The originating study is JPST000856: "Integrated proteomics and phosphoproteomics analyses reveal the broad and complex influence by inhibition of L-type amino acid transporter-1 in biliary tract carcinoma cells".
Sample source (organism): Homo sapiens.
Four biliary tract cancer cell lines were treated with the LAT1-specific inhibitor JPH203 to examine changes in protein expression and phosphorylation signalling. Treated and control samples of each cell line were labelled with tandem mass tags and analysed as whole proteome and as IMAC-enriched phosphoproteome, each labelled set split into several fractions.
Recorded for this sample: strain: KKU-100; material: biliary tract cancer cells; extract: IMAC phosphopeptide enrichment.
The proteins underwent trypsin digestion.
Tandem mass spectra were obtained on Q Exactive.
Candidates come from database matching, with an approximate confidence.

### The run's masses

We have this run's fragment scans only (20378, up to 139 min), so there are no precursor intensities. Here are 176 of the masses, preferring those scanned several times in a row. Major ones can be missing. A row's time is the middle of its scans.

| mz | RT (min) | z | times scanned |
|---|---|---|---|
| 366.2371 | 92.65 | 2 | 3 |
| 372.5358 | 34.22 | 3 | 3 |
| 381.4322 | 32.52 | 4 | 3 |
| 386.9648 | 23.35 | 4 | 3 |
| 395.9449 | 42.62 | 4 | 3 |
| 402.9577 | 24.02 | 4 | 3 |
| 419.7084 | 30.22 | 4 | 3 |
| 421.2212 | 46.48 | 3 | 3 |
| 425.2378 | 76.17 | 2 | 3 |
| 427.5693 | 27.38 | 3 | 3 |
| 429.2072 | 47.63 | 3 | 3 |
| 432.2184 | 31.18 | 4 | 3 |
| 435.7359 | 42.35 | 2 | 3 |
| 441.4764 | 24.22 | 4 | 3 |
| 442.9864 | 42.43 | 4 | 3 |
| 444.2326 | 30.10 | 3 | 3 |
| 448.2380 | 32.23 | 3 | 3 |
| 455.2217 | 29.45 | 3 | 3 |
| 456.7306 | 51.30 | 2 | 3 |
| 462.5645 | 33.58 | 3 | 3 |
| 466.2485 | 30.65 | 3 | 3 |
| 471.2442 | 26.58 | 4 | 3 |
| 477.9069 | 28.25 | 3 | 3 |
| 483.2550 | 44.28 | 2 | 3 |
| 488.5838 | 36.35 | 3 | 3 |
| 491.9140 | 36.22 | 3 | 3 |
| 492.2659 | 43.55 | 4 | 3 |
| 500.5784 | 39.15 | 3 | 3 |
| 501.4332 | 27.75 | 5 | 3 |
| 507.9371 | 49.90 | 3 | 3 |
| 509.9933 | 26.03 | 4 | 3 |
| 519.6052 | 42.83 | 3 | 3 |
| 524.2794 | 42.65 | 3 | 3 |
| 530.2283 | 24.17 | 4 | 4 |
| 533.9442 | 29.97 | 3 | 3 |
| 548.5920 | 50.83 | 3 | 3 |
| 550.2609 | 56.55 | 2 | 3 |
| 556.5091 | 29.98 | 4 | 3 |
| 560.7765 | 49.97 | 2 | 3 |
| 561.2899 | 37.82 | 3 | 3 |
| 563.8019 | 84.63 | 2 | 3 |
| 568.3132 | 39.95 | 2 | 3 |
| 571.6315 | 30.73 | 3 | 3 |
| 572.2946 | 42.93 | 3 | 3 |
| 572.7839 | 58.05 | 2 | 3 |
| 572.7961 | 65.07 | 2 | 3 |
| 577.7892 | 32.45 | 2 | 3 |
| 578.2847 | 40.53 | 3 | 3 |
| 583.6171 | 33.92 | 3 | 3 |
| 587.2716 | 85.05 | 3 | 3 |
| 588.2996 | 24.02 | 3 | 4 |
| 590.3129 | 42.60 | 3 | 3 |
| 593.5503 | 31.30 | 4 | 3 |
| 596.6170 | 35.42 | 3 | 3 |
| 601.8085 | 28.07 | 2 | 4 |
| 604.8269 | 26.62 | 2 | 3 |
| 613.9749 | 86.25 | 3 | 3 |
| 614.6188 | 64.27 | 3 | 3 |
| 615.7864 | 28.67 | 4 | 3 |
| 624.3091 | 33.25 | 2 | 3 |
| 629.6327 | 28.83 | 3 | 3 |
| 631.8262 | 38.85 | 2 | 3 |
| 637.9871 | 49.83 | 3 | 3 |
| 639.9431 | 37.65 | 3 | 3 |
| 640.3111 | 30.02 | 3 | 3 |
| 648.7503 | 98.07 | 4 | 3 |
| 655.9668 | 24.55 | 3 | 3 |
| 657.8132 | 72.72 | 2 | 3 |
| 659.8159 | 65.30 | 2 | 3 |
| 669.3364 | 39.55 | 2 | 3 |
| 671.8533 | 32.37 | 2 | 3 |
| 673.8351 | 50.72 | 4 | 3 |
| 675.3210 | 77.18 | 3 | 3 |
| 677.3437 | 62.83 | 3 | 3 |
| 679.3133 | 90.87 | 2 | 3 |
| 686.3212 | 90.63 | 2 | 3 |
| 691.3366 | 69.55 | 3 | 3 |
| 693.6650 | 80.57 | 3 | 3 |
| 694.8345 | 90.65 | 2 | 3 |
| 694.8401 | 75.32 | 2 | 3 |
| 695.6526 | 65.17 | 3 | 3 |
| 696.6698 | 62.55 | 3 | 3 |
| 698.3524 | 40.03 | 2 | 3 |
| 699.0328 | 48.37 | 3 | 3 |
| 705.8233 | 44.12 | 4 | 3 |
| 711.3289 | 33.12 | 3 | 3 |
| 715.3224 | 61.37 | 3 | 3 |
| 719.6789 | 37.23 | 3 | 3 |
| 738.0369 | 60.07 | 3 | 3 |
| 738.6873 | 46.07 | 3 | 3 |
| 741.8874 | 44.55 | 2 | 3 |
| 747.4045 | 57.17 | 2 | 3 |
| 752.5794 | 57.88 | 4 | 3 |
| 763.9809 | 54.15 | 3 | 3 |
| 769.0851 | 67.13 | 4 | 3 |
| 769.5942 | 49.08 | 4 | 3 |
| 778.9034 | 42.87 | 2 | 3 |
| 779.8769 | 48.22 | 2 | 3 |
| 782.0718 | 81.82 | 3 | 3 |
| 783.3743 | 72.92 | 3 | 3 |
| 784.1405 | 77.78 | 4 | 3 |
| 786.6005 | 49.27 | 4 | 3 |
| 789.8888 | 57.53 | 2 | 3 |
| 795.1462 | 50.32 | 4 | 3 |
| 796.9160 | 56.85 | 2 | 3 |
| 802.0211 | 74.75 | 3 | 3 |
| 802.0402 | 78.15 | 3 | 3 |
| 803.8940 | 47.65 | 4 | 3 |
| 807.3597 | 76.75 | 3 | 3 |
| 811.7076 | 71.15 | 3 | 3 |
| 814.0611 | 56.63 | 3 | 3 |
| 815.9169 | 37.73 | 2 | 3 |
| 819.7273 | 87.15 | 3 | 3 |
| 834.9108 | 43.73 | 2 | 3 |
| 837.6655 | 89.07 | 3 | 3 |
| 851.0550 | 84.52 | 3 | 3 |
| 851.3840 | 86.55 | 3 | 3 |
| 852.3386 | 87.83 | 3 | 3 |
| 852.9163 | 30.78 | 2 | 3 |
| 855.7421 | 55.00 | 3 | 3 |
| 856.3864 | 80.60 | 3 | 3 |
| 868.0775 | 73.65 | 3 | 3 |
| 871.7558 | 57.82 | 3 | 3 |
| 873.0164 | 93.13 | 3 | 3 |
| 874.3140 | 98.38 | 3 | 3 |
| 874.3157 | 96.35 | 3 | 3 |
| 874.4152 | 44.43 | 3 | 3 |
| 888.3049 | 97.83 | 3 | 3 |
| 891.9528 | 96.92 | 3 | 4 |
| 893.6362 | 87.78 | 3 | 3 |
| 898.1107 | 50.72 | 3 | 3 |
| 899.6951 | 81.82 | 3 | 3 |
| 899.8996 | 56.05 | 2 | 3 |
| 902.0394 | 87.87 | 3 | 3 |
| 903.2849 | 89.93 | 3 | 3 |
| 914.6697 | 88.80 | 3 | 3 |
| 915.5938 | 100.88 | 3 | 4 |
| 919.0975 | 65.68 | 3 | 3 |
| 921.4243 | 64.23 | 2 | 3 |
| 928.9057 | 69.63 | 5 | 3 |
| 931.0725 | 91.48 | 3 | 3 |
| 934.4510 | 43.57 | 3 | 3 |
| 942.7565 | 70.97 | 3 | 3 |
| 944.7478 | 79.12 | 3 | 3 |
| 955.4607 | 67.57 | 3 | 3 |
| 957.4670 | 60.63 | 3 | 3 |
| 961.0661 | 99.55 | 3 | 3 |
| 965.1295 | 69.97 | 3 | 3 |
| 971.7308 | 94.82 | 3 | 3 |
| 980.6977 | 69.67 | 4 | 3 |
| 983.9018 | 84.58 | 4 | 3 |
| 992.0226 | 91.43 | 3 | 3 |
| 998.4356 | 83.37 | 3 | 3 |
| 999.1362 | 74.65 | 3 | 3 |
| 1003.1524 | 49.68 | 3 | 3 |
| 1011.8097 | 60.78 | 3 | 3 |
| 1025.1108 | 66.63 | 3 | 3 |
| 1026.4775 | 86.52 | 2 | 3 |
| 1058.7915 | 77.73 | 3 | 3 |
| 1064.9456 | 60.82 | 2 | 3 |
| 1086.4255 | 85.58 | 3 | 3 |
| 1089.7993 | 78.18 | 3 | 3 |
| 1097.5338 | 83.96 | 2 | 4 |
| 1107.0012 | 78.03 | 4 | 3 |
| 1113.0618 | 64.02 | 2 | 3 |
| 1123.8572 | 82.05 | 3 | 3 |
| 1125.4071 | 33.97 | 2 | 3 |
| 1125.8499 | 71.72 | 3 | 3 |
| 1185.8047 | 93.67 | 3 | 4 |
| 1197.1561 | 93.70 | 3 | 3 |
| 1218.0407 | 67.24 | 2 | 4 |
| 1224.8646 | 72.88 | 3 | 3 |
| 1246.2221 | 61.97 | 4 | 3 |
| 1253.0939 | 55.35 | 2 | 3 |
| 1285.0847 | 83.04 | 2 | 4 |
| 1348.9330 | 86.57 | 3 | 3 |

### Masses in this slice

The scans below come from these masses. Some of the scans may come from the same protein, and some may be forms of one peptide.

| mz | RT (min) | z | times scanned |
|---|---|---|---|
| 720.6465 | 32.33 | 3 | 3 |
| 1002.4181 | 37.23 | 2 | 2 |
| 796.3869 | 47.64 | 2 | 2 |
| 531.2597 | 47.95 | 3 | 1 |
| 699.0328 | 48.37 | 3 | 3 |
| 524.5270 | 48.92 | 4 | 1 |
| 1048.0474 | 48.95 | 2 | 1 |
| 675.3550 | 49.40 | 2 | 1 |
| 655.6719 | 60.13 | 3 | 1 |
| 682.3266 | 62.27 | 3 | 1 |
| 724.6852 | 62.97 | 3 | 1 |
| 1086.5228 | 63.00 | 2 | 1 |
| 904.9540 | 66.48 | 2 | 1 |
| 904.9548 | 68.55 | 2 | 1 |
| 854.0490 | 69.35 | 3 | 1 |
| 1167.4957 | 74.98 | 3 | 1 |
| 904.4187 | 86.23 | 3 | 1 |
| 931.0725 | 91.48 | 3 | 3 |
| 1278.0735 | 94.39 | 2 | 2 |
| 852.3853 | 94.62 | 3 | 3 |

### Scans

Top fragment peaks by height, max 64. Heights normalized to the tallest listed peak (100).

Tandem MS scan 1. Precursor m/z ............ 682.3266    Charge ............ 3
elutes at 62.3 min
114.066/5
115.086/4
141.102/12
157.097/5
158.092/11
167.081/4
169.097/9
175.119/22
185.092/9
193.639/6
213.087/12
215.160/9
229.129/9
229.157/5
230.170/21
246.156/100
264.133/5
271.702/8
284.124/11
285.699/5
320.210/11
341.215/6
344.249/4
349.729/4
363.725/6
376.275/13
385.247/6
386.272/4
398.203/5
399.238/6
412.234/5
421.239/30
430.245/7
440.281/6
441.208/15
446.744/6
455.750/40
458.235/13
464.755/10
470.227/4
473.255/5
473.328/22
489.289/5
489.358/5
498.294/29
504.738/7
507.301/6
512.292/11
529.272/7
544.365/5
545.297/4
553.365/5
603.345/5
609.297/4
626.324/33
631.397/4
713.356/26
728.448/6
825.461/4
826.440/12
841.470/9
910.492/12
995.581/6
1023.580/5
Marked peaks:
y1	175.119
y2	246.156
y4	458.235
y5	529.272
y6	626.324
y7	713.356
y8	826.440
b1	386.272
b1^2	193.639
b2^2	229.157
b3^2	285.699
b6^2	470.227
y1-NH3	158.092
y2-NH3	229.129
y4-NH3	441.208
y6-NH3	609.297
b2-NH3	440.281
b3-NH3	553.365
b4-H3PO4^2	320.210
b5-H3PO4^2	363.725
b6-H3PO4	841.470
b6-H3PO4^2	421.239
b7-H3PO4^2	504.738
int. PA-CO	141.102
int. SP-CO	157.097
int. SP-H2O	167.081
int. PA	169.097
int. SP	185.092
int. PD	213.087
int. APD	284.124
cleaved tag	230.170
Best hit: [+229.1629]-RALS[+79.9663]SDS[+79.9663]ILSPAPDAR
P(correct): 90%
Alternative assignments: [+229.1629]-RALSS[+79.9663]DS[+79.9663]ILSPAPDAR (10%)

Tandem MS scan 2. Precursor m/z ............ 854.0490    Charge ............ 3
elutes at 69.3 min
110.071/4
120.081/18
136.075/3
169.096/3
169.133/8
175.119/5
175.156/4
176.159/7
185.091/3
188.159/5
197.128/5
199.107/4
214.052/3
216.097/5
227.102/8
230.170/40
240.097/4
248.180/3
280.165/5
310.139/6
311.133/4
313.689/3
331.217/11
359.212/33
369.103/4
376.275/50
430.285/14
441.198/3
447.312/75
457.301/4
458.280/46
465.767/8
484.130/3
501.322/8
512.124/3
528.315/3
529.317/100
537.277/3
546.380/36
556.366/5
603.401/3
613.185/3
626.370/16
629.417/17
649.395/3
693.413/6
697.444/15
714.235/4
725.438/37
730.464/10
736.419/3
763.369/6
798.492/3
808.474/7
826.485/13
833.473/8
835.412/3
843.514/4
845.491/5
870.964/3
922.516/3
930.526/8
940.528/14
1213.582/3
Marked peaks:
y1	376.275
y2	447.312
y3	546.380
y4	693.413
b1	359.212
b2	458.280
b3	529.317
b4	626.370
b5	725.438
b6	826.485
b7	940.528
y4-CH4SO	629.417
y5-CH4SO	730.464
y6-CH4SO	845.491
b6-H2O	808.474
b7-H2O	922.516
a1	331.217
a2	430.285
a3	501.322
a5	697.444
a6	798.492
int. AP	169.096
int. PV-CO	169.133
int. PV	197.128
int. TN	216.097
imm(F)	120.081
cleaved tag	230.170
Best hit: [+229.1629]-EVAPVTNFS[+79.9663]DS[+79.9663]DDTM[+15.9949]VAK[+229.1629]
P(correct): 60%
Alternative assignments: [+229.1629]-EVAPVTNFS[+79.9663]DSDDT[+79.9663]M[+15.9949]VAK[+229.1629] (20%); [+229.1629]-EVAPVTNFSDS[+79.9663]DDT[+79.9663]M[+15.9949]VAK[+229.1629] (20%)

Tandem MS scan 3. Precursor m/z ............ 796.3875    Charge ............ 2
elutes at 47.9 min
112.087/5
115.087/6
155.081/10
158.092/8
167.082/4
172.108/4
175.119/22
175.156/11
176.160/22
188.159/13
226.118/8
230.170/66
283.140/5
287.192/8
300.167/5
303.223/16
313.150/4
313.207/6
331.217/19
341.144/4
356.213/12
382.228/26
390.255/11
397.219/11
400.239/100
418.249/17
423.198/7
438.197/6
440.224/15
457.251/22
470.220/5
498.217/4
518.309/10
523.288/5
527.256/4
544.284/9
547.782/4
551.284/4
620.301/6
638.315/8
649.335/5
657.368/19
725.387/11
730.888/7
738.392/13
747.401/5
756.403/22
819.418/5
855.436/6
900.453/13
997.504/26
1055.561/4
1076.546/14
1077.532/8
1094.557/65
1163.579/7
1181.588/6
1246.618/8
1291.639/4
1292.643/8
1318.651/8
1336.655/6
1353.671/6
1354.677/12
Marked peaks:
y1	175.119
y5	457.251
y6	544.284
y7	657.368
y10	900.453
y11	997.504
y12	1094.557
y12^2	547.782
b1	331.217
b2	498.217
y1-NH3	158.092
y5-NH3	440.224
y6-NH3	527.256
y12-H2O	1076.546
y12-NH3	1077.532
y13-H3PO4	1163.579
b2-H3PO4	400.239
a1	303.223
a2	470.220
parent-H3PO4^2	747.401
int. PG	155.081
int. PGA	226.118
int. PGAG	283.140
int. SPGA	313.150
int. PGGE	341.144
int. PPGGE	438.197
int. PPGGEL	551.284
imm(R-NH3)	112.087
cleaved tag	230.170
Best hit: [+229.1629]-TS[+79.9663]PPGGELSPGAGR
P(correct): 98%

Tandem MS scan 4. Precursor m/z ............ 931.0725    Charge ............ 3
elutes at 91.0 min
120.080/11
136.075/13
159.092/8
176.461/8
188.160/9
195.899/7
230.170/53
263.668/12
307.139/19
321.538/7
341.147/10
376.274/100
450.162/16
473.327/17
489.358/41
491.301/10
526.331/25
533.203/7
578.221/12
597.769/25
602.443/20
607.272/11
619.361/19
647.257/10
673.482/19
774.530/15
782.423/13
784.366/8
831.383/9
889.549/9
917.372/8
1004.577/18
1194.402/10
Marked peaks:
y1	376.274
y2	489.358
y3	602.443
y4	673.482
y5	774.530
y6	889.549
y7	1004.577
b3-H3PO4	526.331
b3-NH3	607.272
b3-H3PO4^2	263.668
imm(W)	159.092
cleaved tag	230.170
Best hit: [+229.1629]-RGT[+79.9663]GQS[+79.9663]DDS[+79.9663]DIWDDTALIK[+229.1629]
P(correct): 85%

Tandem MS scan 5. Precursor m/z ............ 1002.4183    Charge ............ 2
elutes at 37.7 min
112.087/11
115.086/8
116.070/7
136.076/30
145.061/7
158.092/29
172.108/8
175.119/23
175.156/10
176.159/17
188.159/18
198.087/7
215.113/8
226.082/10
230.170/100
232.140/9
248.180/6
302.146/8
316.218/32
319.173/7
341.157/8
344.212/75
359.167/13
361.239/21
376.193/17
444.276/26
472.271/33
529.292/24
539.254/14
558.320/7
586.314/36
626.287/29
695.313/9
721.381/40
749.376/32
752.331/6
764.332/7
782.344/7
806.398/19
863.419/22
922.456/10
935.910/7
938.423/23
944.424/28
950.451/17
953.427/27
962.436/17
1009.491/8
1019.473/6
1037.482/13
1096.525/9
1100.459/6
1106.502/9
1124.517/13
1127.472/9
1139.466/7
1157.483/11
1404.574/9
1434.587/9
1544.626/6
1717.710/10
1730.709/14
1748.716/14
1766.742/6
Marked peaks:
y1	175.119
y2	232.140
y3	319.173
y4	376.193
y5	539.254
y6	626.287
b1	344.212
b2	472.271
b3	529.292
b4	586.314
b5	749.376
b6	806.398
b7	863.419
b8	950.451
b9	1037.482
b10	1124.517
y1-NH3	158.092
y2-NH3	215.113
y3-NH3	302.146
y4-NH3	359.167
y7-H3PO4	695.313
y8-H3PO4	782.344
y12-H3PO4	1100.459
y13-H3PO4	1157.483
y16-H3PO4	1434.587
b9-H2O	1019.473
b10-H2O	1106.502
a1	316.218
a2	444.276
a4	558.320
a5	721.381
a8	922.456
a9	1009.491
a10	1096.525
parent-H3PO4^2	953.427
int. GS	145.061
imm(R-NH3)	112.087
imm(Y)	136.076
cleaved tag	230.170
Best hit: [+229.1629]-NQGGYGGSSSSS[+79.9663]SYGSGR
P(correct): 90%
Alternative assignments: [+229.1629]-NQGGYGGSSSS[+79.9663]SSYGSGR (5%)

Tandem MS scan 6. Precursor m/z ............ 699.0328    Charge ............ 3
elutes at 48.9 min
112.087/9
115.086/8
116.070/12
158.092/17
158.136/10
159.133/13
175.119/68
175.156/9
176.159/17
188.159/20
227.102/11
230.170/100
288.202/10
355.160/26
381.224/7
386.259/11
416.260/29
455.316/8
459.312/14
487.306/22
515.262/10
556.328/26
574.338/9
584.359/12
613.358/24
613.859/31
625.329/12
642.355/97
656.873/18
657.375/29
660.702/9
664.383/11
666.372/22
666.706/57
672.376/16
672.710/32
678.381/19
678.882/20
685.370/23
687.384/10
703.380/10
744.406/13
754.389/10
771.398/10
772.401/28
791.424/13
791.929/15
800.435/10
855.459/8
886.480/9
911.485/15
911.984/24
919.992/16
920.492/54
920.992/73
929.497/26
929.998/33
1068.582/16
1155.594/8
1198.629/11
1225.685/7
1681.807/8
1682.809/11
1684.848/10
Marked peaks:
y1	175.119
y2	288.202
y3	416.260
y5	642.355
y6	771.398
y8^2	613.358
b2	487.306
b3	574.338
b4	703.380
y1-NH3	158.092
y5-NH3	625.329
b3-H2O	556.328
b4-H2O	685.370
b5-H3PO4	772.401
b7-H3PO4^2	613.859
b8-H3PO4^2	678.381
b10-H3PO4^2	791.424
b11-H3PO4^2	855.459
a2	459.312
parent-H3PO4^3	666.372
int. PEQ	355.160
int. PK[+229.1629]E	584.359
imm(R-NH3)	112.087
cleaved tag	230.170
b8-H3PO4^2 isotope	678.882
b10-H3PO4^2 isotope	791.929
Best hit: [+42.0106]-SK[+229.1629]SES[+79.9663]PK[+229.1629]EPEQLR
P(correct): 95%

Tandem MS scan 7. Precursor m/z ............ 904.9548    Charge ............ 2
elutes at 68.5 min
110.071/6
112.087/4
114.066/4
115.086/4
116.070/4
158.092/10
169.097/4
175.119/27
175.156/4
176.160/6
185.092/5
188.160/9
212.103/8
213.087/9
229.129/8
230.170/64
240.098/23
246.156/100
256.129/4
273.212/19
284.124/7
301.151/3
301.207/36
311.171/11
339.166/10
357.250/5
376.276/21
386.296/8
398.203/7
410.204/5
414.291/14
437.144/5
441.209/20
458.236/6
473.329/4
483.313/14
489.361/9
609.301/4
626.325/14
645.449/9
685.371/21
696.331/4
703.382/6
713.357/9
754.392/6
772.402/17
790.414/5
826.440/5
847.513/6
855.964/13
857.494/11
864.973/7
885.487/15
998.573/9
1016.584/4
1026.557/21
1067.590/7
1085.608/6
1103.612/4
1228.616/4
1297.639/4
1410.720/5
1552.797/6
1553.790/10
Compared with scan 1, the neutral mass is about 236.06 Da lighter. The peaks in common include scan 1's y1, y2, y4, y6, y7 and y8.
Marked peaks:
y1	175.119
y2	246.156
y4	458.236
y6	626.325
y7	713.357
y8	826.440
y10	1026.557
y12	1228.616
b1	301.207
b2	414.291
y1-NH3	158.092
y2-NH3	229.129
y4-NH3	441.209
y6-NH3	609.301
y7-NH3	696.331
y13-H3PO4	1297.639
y14-H3PO4	1410.720
b3-H3PO4	483.313
b5-H3PO4	685.371
b6-H3PO4	772.402
b7-H3PO4	885.487
b8-H3PO4	998.573
b9-H3PO4	1085.608
a1	273.212
a2	386.296
parent-H3PO4^2	855.964
int. PA	169.097
int. SP	185.092
int. PD	213.087
int. SPA	256.129
int. APD	284.124
imm(R-NH3)	112.087
cleaved tag	230.170
Best hit: [+229.1629]-ALS[+79.9663]SDSILSPAPDAR
P(correct): 98%

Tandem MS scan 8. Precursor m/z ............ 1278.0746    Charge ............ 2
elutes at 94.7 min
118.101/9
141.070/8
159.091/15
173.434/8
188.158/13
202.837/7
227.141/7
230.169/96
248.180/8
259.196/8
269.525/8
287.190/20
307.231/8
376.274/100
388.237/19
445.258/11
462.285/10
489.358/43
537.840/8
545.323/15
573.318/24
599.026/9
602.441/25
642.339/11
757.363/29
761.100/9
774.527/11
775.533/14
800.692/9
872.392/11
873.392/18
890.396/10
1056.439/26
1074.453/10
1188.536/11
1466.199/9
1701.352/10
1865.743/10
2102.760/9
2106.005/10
Relative to scan 4, this peptide measures about 236.06 Da lighter. The peaks in common include that scan's y1, y2, y3 and y5.
Marked peaks:
y1	376.274
y2	489.358
y3	602.441
y5	774.527
b1	287.190
b2	388.237
b3	445.258
b4	573.318
b5-H3PO4	642.339
b6-H3PO4	757.363
b7-H3PO4	872.392
a1	259.196
a4	545.323
imm(W)	159.091
cleaved tag	230.169
Best hit: [+229.1629]-GTGQS[+79.9663]DDS[+79.9663]DIWDDTALIK[+229.1629]
P(correct): 55%
Alternative assignments: [+229.1629]-GTGQSDDS[+79.9663]DIWDDT[+79.9663]ALIK[+229.1629] (30%); [+229.1629]-GTGQS[+79.9663]DDSDIWDDT[+79.9663]ALIK[+229.1629] (10%)

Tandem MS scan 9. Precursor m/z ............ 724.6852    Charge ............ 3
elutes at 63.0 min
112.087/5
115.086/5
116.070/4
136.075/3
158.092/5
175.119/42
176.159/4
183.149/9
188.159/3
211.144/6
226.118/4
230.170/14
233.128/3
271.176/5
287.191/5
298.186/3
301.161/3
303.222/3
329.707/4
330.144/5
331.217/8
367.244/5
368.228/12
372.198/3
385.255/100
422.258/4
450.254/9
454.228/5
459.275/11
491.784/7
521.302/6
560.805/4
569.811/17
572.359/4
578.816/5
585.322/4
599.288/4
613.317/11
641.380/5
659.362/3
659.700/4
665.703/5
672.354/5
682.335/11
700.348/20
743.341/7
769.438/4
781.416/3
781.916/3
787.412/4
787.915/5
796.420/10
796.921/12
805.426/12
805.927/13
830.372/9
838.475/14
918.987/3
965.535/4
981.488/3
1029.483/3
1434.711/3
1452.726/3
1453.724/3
Marked peaks:
y1	175.119
y3	385.255
y7	838.475
b1	331.217
b2	459.275
b3	572.359
y1-NH3	158.092
y2-NH3	271.176
y3-H2O	367.244
y3-NH3	368.228
b4-H3PO4	641.380
b5-H3PO4	769.438
b7-H3PO4^2	491.784
a1	303.222
int. PL-CO	183.149
int. PL	211.144
int. PQ	226.118
int. GRS	301.161
int. PQLD	454.228
imm(R-NH3)	112.087
cleaved tag	230.170
Best hit: [+229.1629]-TQLS[+79.9663]QGRSS[+79.9663]PQLDPLR
P(correct): 75%
Alternative assignments: [+229.1629]-TQLS[+79.9663]QGRS[+79.9663]SPQLDPLR (15%); [+229.1629]-TQLSQGRS[+79.9663]S[+79.9663]PQLDPLR (5%)

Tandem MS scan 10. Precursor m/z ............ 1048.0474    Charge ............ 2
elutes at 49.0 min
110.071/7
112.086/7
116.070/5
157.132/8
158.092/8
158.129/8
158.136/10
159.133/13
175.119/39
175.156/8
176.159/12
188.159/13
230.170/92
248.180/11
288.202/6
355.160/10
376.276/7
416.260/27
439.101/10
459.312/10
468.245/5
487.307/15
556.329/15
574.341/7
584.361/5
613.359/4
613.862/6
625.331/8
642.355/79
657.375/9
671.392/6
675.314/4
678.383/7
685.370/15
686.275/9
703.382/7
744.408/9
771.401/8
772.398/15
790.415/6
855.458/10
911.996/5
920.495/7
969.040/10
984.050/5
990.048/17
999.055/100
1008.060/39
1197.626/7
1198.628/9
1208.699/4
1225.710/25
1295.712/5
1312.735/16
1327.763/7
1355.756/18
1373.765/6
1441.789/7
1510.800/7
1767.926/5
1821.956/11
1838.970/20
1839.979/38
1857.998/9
The same neutral mass as scan 6, in a different charge state and at about the same time. A modification may sit on another residue here, which would move the fragments between the two sites. Shared peaks include scan 6's b2, y1, y2, y3, y5, y6 and y8^2.
Marked peaks:
y1	175.119
y2	288.202
y3	416.260
y5	642.355
y6	771.401
y8	1225.710
y8^2	613.359
y9	1312.735
y10	1441.789
b2	487.307
y1-NH3	158.092
y5-NH3	625.331
y9-NH3	1295.712
y11-H3PO4	1510.800
b3-H3PO4	556.329
b4-H3PO4	685.370
b5-H3PO4	772.398
b7-H3PO4^2	613.862
b8-H3PO4	1355.756
b8-H3PO4^2	678.383
b11-H3PO4^2	855.458
b12-H3PO4^2	911.996
a2	459.312
parent-H3PO4^2	999.055
int. PEQ	355.160
int. PEQL	468.245
int. PK[+229.1629]E	584.361
int. ESPK[+229.1629]	671.392
imm(R-NH3)	112.086
cleaved tag	230.170
Best hit: [+42.0106]-SK[+229.1629]S[+79.9663]ESPK[+229.1629]EPEQLR
P(correct): 75%
Alternative assignments: [+42.0106]-SK[+229.1629]SES[+79.9663]PK[+229.1629]EPEQLR (20%)

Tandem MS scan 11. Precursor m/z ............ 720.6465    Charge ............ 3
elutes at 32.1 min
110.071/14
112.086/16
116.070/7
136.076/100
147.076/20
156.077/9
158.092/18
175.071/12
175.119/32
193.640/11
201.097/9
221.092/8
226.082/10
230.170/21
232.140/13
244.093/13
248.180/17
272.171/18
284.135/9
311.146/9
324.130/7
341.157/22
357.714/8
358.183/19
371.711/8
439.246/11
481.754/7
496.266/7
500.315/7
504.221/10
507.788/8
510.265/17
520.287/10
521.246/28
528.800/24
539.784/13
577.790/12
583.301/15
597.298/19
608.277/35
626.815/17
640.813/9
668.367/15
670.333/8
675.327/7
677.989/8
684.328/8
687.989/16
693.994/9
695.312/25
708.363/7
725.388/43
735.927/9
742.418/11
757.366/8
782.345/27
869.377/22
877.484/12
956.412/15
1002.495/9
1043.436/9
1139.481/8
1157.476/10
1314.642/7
Compared with scan 5, the neutral mass is about 156.10 Da heavier. Shared peaks include that scan's y1 and y2. Shifted by that mass: scan 5's b1 to 500.315 (b2 here), b4 to 742.418 (b5 here).
Marked peaks:
y1	175.119
y2	232.140
b1^2	193.640
b2	500.315
b5	742.418
b5^2	371.711
b7^2	481.754
b8^2	510.265
b10^2	597.298
b11^2	640.813
b12^2	684.328
y1-NH3	158.092
y4-H3PO4	358.183
y5-H3PO4	521.246
y6-H3PO4	608.277
y7-H3PO4	695.312
y8-H3PO4	782.345
y9-H3PO4	869.377
y10-H3PO4	956.412
y11-H3PO4	1043.436
y13-H3PO4	1157.476
b4-NH3	668.367
b5-NH3	725.388
b8-NH3	1002.495
b12-H2O^2	675.327
parent-H3PO4^3	687.989
int. SS-CO	147.076
int. SS	175.071
int. GY	221.092
imm(R-NH3)	112.086
imm(Y)	136.076
cleaved tag	230.170
Best hit: [+229.1629]-RNQGGYGGSSSSSSYGS[+79.9663]GR
P(correct): 99%

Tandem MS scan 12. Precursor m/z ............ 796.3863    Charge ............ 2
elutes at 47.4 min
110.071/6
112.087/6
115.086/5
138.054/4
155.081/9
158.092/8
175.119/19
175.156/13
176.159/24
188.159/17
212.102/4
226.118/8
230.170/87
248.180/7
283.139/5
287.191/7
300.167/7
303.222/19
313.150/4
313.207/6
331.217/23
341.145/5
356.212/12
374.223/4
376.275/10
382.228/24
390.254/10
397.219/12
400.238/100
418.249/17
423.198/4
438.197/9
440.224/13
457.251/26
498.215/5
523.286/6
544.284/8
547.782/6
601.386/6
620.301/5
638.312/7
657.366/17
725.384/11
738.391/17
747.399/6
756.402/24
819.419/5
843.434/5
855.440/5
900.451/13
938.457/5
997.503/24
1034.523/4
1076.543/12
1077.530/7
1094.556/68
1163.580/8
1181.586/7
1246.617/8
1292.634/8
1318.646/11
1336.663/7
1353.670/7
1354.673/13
The same precursor as scan 3. Recurring here: that scan's y1, y5, y6, y7, y10, y11, y12 and y12^2.
Marked peaks:
y1	175.119
y5	457.251
y6	544.284
y7	657.366
y9	843.434
y10	900.451
y11	997.503
y12	1094.556
y12^2	547.782
b1	331.217
b2	498.215
y1-NH3	158.092
y5-NH3	440.224
y12-H2O	1076.543
y12-NH3	1077.530
y13-H3PO4	1163.580
b2-H3PO4	400.238
a1	303.222
parent-H3PO4^2	747.399
int. PG	155.081
int. PGG	212.102
int. PGA	226.118
int. PGAG	283.139
int. SPGA	313.150
int. PGGE	341.145
int. PPGGE	438.197
imm(R-NH3)	112.087
cleaved tag	230.170
Best hit: [+229.1629]-TS[+79.9663]PPGGELSPGAGR
P(correct): 98%

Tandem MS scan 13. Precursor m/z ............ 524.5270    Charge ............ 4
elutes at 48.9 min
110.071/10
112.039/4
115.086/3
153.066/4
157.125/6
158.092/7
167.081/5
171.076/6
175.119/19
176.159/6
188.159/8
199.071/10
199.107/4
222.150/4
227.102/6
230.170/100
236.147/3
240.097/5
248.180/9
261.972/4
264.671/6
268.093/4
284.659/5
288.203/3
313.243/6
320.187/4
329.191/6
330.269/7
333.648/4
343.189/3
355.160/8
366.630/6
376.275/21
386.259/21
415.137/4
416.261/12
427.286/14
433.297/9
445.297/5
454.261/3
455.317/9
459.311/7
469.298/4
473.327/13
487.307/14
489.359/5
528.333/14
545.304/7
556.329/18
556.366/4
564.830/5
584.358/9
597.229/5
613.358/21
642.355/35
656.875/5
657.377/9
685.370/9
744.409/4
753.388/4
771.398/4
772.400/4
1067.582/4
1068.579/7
Same neutral mass as scan 6, at another charge and at about the same time. A modification may sit on another residue here, which would move the fragments between the two sites. Recurring here: that scan's b2, y1, y2, y3, y5, y6 and y8^2.
Marked peaks:
y1	175.119
y2	288.203
y3	416.261
y4	545.304
y5	642.355
y6	771.398
y7^2	564.830
y8^2	613.358
y9^2	656.875
b2	487.307
y1-NH3	158.092
y6-H2O	753.388
b2-H2O	469.298
b3-H3PO4	556.329
b4-H3PO4	685.370
b4-H3PO4^2	343.189
b5-H3PO4	772.400
a2	459.311
int. PEQ	355.160
int. PK[+229.1629]E	584.358
cleaved tag	230.170
Best hit: [+42.0106]-SK[+229.1629]S[+79.9663]ESPK[+229.1629]EPEQLR
P(correct): 80%
Alternative assignments: [+42.0106]-S[+79.9663]K[+229.1629]SESPK[+229.1629]EPEQLR (15%)

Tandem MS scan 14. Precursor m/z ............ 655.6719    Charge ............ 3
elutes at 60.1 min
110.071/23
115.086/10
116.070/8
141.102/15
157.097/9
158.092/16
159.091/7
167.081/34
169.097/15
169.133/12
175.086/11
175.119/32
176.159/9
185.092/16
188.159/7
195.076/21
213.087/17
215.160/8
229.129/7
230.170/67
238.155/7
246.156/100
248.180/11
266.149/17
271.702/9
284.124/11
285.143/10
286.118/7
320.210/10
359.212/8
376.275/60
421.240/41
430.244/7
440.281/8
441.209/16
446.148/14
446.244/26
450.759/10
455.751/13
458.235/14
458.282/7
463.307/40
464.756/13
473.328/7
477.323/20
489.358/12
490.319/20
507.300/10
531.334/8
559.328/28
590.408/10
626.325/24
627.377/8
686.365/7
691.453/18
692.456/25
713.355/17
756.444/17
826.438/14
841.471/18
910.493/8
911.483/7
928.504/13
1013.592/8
Against scan 1, this peptide measures about 79.96 Da lighter. The peaks in common include scan 1's y1, y2, y4, y6, y7 and y8.
Marked peaks:
y1	175.119
y2	246.156
y4	458.235
y6	626.325
y7	713.355
y8	826.438
y1-NH3	158.092
y2-NH3	229.129
y4-NH3	441.209
b2-NH3	440.281
b4-H3PO4^2	320.210
b6-H3PO4	841.471
b6-H3PO4^2	421.240
b7-H3PO4	928.504
b7-H3PO4^2	464.756
int. PAP	266.149
int. APD	284.124
cleaved tag	230.170
Best hit: [+229.1629]-RALS[+79.9663]SDSILSPAPDAR
P(correct): 85%
Alternative assignments: [+229.1629]-RALSS[+79.9663]DSILSPAPDAR (10%)

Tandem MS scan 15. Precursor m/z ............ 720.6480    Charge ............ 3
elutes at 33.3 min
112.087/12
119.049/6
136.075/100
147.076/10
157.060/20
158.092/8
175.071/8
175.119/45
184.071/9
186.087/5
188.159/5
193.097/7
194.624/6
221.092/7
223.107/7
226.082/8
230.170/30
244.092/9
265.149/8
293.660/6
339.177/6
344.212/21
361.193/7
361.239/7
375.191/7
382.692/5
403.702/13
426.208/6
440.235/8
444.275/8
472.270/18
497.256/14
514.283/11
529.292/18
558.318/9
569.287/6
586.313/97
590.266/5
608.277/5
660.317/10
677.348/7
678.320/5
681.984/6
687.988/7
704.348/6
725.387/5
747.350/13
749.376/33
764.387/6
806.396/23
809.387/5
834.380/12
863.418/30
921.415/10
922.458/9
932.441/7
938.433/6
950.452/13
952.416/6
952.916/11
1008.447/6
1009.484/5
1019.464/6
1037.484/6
Compared with scan 5, this peptide measures about 156.10 Da heavier. Recurring here: scan 5's b3, b4, b5, b6, b7, b8, b9 and y1.
Marked peaks:
y1	175.119
y3^2	194.624
b1	344.212
b2	472.270
b3	529.292
b4	586.313
b5	749.376
b6	806.396
b7	863.418
b8	950.452
b9	1037.484
y1-NH3	158.092
y5-H3PO4	514.283
y6-H3PO4	677.348
y6-H3PO4^2	339.177
y7-H3PO4^2	382.692
y8-H3PO4^2	426.208
y9-H3PO4	938.433
b4-NH3	569.287
b8-H2O	932.441
b9-H2O	1019.464
a2	444.275
a4	558.318
a8	922.458
a9	1009.484
parent-H3PO4^3	687.988
int. SS-CO	147.076
int. SS-H2O	157.060
int. SS	175.071
int. QG	186.087
int. GY-CO	193.097
int. GY	221.092
imm(R-NH3)	112.087
imm(Y)	136.075
cleaved tag	230.170
Best hit: [+229.1629]-NQGGYGGSSSSSSYGS[+79.9663]GRR
P(correct): 90%
Alternative assignments: [+229.1629]-NQGGYGGSSSSSS[+79.9663]YGSGRR (5%)

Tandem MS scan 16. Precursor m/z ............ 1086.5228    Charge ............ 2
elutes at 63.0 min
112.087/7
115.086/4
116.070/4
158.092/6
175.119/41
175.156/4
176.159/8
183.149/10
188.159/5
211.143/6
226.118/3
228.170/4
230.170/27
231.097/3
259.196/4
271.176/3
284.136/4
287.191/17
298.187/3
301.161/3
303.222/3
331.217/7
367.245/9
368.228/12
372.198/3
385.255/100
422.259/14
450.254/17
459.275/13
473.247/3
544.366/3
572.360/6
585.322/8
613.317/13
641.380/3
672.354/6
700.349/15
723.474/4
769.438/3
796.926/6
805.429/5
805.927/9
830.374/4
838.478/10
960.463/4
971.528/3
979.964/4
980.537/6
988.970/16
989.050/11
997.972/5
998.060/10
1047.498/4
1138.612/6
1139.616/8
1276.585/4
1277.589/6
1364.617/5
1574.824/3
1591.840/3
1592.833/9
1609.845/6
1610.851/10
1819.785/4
Marked peaks:
y1	175.119
y3	385.255
y7	838.478
b1	331.217
b2	459.275
b3	572.360
y1-NH3	158.092
y2-NH3	271.176
y3-H2O	367.245
y3-NH3	368.228
b4-H3PO4	641.380
b5-H3PO4	769.438
a1	303.222
a3	544.366
int. GRS	301.161
imm(R-NH3)	112.087
cleaved tag	230.170
Best hit: [+229.1629]-TQLS[+79.9663]QGRSS[+79.9663]PQLDPLR
P(correct): 60%
Alternative assignments: [+229.1629]-TQLSQGRS[+79.9663]S[+79.9663]PQLDPLR (20%); [+229.1629]-TQLS[+79.9663]QGRS[+79.9663]SPQLDPLR (15%)

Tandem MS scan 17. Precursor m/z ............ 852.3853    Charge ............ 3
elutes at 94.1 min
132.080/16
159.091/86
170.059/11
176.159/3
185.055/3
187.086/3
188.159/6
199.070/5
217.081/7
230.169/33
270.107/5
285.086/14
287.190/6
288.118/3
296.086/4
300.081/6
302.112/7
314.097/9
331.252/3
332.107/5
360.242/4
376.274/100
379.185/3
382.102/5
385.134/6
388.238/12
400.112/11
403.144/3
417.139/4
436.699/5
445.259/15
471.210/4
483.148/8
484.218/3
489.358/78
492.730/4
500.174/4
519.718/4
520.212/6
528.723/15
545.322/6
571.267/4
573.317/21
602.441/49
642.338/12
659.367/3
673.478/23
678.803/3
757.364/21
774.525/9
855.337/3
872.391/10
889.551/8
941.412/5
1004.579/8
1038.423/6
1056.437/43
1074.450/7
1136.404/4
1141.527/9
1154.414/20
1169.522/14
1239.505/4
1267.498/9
Relative to scan 4, this peptide measures about 236.06 Da lighter. Shared peaks include that scan's y1, y2, y3, y4, y5, y6 and y7.
Marked peaks:
y1	376.274
y2	489.358
y3	602.441
y4	673.478
y5	774.525
y6	889.551
y7	1004.579
b1	287.190
b2	388.238
b3	445.259
b4	573.317
b6	855.337
b5-H3PO4	642.338
b6-H3PO4	757.364
b7-H3PO4	872.391
b9-H3PO4	1154.414
b10-H3PO4	1267.498
a2	360.242
a4	545.322
int. DT-H2O	199.070
int. DT	217.081
int. DTA-H2O	270.107
int. DTA	288.118
int. WD	302.112
int. DDT-H2O	314.097
int. DDT	332.107
int. DDTA	403.144
int. WDD	417.139
imm(W)	159.091
cleaved tag	230.169
Best hit: [+229.1629]-GTGQS[+79.9663]DDS[+79.9663]DIWDDTALIK[+229.1629]
P(correct): 99%

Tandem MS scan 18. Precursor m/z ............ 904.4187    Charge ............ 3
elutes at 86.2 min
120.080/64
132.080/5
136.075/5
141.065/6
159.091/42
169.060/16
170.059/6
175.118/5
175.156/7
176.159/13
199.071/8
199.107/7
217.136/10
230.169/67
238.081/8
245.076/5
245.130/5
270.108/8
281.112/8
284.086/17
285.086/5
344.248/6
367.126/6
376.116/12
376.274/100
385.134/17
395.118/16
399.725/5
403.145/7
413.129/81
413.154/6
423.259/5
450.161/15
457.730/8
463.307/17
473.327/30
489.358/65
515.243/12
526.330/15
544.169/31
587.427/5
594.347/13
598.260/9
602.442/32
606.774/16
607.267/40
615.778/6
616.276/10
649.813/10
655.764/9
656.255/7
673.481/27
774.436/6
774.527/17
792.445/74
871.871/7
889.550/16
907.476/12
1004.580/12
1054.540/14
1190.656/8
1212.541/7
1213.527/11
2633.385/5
Against scan 4, the neutral mass is about 79.96 Da lighter. Shared peaks include scan 4's y1, y2, y3, y4, y5, y6 and y7.
Marked peaks:
y1	376.274
y2	489.358
y3	602.442
y4	673.481
y5	774.527
y6	889.550
y7	1004.580
y8	1190.656
b3-H2O	526.330
b6-H3PO4^2	399.725
b10-H3PO4^2	655.764
int. DDTA	403.145
imm(W)	159.091
cleaved tag	230.169
Best hit: [+229.1629]-RGTGQS[+79.9663]DDS[+79.9663]DIWDDTALIK[+229.1629]
P(correct): 75%
Alternative assignments: [+229.1629]-RGT[+79.9663]GQSDDS[+79.9663]DIWDDTALIK[+229.1629] (20%)

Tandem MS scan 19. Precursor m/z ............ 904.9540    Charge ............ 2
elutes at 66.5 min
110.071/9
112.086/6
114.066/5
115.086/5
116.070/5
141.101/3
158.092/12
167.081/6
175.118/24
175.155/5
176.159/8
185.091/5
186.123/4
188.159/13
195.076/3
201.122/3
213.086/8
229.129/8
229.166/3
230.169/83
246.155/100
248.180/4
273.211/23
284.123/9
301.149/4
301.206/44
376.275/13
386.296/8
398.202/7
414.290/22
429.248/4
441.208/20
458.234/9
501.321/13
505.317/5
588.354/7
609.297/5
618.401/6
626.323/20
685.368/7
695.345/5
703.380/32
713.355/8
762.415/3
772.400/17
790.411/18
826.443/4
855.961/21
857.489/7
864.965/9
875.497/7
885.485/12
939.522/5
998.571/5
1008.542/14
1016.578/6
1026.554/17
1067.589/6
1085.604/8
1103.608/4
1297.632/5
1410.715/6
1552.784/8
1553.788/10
Same precursor as scan 7, but 2 min earlier. A modification may sit on another residue here, which would move the fragments between the two sites. The peaks in common include that scan's b1, b2, y1, y2, y4, y6, y7 and y8.
Marked peaks:
y1	175.118
y2	246.155
y4	458.234
y6	626.323
y7	713.355
y8	826.443
y9	939.522
b1	301.206
b2	414.290
b3	501.321
b4	588.354
b5	703.380
y1-NH3	158.092
y2-NH3	229.129
y4-NH3	441.208
y6-NH3	609.297
y7-H2O	695.345
y10-H3PO4	1008.542
y13-H3PO4	1297.632
y14-H3PO4	1410.715
b5-H2O	685.368
b6-H3PO4	772.400
b7-H3PO4	885.485
b8-H3PO4	998.571
b9-H3PO4	1085.604
a1	273.211
a2	386.296
parent-H3PO4^2	855.961
int. SP-H2O	167.081
int. SP	185.091
int. LS	201.122
int. PD	213.086
int. APD	284.123
imm(R-NH3)	112.086
cleaved tag	230.169
Best hit: [+229.1629]-ALSSDS[+79.9663]ILSPAPDAR
P(correct): 95%

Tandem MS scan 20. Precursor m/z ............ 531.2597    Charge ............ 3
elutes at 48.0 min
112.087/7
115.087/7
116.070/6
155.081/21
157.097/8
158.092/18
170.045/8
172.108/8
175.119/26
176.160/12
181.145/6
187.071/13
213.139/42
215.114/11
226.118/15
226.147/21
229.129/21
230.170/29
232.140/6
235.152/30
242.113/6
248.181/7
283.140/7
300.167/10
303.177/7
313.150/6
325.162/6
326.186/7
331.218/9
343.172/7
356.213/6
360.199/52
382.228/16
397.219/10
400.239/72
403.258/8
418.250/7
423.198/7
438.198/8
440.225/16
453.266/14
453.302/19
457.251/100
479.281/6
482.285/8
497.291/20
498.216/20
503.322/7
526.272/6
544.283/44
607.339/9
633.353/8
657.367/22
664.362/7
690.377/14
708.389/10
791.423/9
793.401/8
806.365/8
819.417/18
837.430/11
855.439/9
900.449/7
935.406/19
The same neutral mass as scan 12, in a different charge state. Recurring here: scan 12's b1, b2, y1, y5, y6, y7 and y10.
Marked peaks:
y1	175.119
y2	232.140
y3	303.177
y4	360.199
y5	457.251
y5^2	229.129
y6	544.283
y7	657.367
y10	900.449
b1	331.218
b2	498.216
b6	806.365
b7	935.406
y1-NH3	158.092
y2-NH3	215.114
y4-NH3	343.172
y5-NH3	440.225
y6-H2O	526.272
b2-H3PO4	400.239
b3-H3PO4	497.291
b6-H3PO4	708.389
b7-H3PO4	837.430
int. PG	155.081
int. GE	187.071
int. PGA	226.118
int. SPG	242.113
int. PGAG	283.140
int. SPGA	313.150
int. PPGGE	438.198
imm(R-NH3)	112.087
cleaved tag	230.170
Best hit: [+229.1629]-TS[+79.9663]PPGGELSPGAGR
P(correct): 98%

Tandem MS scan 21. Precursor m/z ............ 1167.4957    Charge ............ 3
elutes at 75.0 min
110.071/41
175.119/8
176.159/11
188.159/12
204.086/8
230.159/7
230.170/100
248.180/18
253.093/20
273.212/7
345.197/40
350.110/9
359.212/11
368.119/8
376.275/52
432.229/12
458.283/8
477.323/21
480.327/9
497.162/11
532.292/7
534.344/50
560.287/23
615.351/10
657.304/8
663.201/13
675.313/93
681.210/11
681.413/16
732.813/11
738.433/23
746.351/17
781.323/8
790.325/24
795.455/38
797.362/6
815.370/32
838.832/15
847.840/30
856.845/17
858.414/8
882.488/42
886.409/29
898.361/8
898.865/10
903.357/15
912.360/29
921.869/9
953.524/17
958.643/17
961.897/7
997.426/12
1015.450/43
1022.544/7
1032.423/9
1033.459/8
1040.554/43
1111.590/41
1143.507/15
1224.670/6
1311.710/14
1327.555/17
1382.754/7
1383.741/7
Marked peaks:
y1	376.275
y2	477.323
y3	534.344
y4	681.413
y5	738.433
y6	795.455
y7	882.488
y8	953.524
y9	1040.554
y10	1111.590
y11	1224.670
y12	1311.710
y13	1382.754
b1	345.197
b2	432.229
b3	560.287
b4	675.313
b5	746.351
y2-H2O^2	230.159
y9-H2O	1022.544
b4-H2O	657.304
b6-H3PO4	815.370
b7-H3PO4	886.409
b8-H3PO4	1015.450
b9-H3PO4	1143.507
a3	532.292
int. DH	253.093
int. DHD	368.119
int. HDDE	497.162
imm(H)	110.071
cleaved tag	230.170
Best hit: [+229.1629]-DSQDAS[+79.9663]AEQS[+79.9663]DHDDEVASLASASGGFGTK[+229.1629]
P(correct): 80%
Alternative assignments: [+229.1629]-DSQDAS[+79.9663]AEQSDHDDEVAS[+79.9663]LASASGGFGTK[+229.1629] (20%)

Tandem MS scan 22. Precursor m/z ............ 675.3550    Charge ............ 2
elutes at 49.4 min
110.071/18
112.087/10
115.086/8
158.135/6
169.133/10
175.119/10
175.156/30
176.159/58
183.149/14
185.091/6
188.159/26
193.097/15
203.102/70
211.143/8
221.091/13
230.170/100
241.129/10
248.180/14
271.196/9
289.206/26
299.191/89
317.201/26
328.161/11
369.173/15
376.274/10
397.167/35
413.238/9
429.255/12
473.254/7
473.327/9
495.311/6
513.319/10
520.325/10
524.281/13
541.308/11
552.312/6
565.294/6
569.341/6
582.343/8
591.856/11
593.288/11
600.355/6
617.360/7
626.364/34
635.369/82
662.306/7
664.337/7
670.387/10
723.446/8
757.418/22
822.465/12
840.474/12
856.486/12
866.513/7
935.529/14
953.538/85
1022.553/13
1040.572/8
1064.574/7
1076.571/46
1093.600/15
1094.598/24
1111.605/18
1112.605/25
Marked peaks:
y2	203.102
y4	413.238
y5	569.341
y6	670.387
y7	757.418
y8	856.486
y9	953.538
b1	397.167
b3	593.288
y2-H2O	185.091
y5-NH3	552.312
y9-H2O	935.529
b3-H3PO4	495.311
b4-H3PO4	582.343
b4-H2O	662.306
a1	369.173
a3	565.294
parent-H3PO4^2	626.364
int. PVSTR	541.308
imm(R-NH3)	112.087
cleaved tag	230.170
Best hit: [+229.1629]-S[+79.9663]PVSTRPLPS
P(correct): 99%

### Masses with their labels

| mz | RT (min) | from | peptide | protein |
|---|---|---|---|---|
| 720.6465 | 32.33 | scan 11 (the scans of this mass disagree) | [+229.1629]-RNQGGYGGSSSSSSYGS[+79.9663]GR | HNRNPA1 (or a close relative) |
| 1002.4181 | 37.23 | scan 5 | [+229.1629]-NQGGYGGSSSSS[+79.9663]SYGSGR (site uncertain) | HNRNPA1 (or a close relative) |
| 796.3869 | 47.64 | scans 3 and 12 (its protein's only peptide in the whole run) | [+229.1629]-TS[+79.9663]PPGGELSPGAGR | FOXC2 (rests on one peptide) |
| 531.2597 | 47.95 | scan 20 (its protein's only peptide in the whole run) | [+229.1629]-TS[+79.9663]PPGGELSPGAGR | FOXC2 (rests on one peptide) |
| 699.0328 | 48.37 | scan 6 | [+42.0106]-SK[+229.1629]SES[+79.9663]PK[+229.1629]EPEQLR | HNRNPA1 (or a close relative) |
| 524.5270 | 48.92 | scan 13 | [+42.0106]-SK[+229.1629]S[+79.9663]ESPK[+229.1629]EPEQLR (site uncertain) | HNRNPA1 (or a close relative) |
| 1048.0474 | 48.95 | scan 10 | [+42.0106]-SK[+229.1629]S[+79.9663]ESPK[+229.1629]EPEQLR (site uncertain) | HNRNPA1 (or a close relative) |
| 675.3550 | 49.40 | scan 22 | [+229.1629]-S[+79.9663]PVSTRPLPS | LSM14A |
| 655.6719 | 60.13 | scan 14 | [+229.1629]-RALS[+79.9663]SDSILSPAPDAR (site uncertain) | MISP |
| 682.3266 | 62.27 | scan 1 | [+229.1629]-RALS[+79.9663]SDS[+79.9663]ILSPAPDAR (site uncertain) | MISP |
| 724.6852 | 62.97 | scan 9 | [+229.1629]-TQLS[+79.9663]QGRSS[+79.9663]PQLDPLR (site uncertain) | LSM14A |
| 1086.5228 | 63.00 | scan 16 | [+229.1629]-TQLS[+79.9663]QGRSS[+79.9663]PQLDPLR (site uncertain) | LSM14A |
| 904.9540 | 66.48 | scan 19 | [+229.1629]-ALSSDS[+79.9663]ILSPAPDAR | MISP |
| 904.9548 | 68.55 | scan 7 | [+229.1629]-ALS[+79.9663]SDSILSPAPDAR | MISP |
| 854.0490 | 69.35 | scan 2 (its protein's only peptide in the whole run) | [+229.1629]-EVAPVTNFS[+79.9663]DS[+79.9663]DDTM[+15.9949]VAK[+229.1629] (site uncertain) | GPATCH2L (rests on one peptide) |
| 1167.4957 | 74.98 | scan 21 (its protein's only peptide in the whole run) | [+229.1629]-DSQDAS[+79.9663]AEQS[+79.9663]DHDDEVASLASASGGFGTK[+229.1629] (site uncertain) | EDC4 (rests on one peptide) |
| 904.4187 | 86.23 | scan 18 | [+229.1629]-RGTGQS[+79.9663]DDS[+79.9663]DIWDDTALIK[+229.1629] (site uncertain) | SMN1 |
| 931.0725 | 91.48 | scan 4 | [+229.1629]-RGT[+79.9663]GQS[+79.9663]DDS[+79.9663]DIWDDTALIK[+229.1629] | SMN1 |
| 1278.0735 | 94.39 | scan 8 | [+229.1629]-GTGQS[+79.9663]DDS[+79.9663]DIWDDTALIK[+229.1629] (site uncertain) | SMN1 |
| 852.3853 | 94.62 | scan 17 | [+229.1629]-GTGQS[+79.9663]DDS[+79.9663]DIWDDTALIK[+229.1629] | SMN1 |

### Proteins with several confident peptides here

- Scans 1, 7, 14 and 19: 2 peptides of Mitotic interactor and substrate of PLK1 (MISP, Q8IVT2). These scans cover residues 391-406 of its 679 residues.
- Scans 4, 8, 17 and 18: 2 peptides of Survival motor neuron protein (SMN1, Q16637). These scans cover residues 23-41 of its 294 residues.
- Scans 5, 6, 10, 11, 13 and 15: 4 peptides of Heterogeneous nuclear ribonucleoprotein A1 (HNRNPA1, P09651). These scans cover residues 2-14 and 352-371 of its 372 residues. Each could also come from a close relative.
- Scans 9, 16 and 22: 2 peptides of Protein LSM14 homolog A (LSM14A, Q8ND56). These scans cover residues 175-190 and 216-225 of its 463 residues.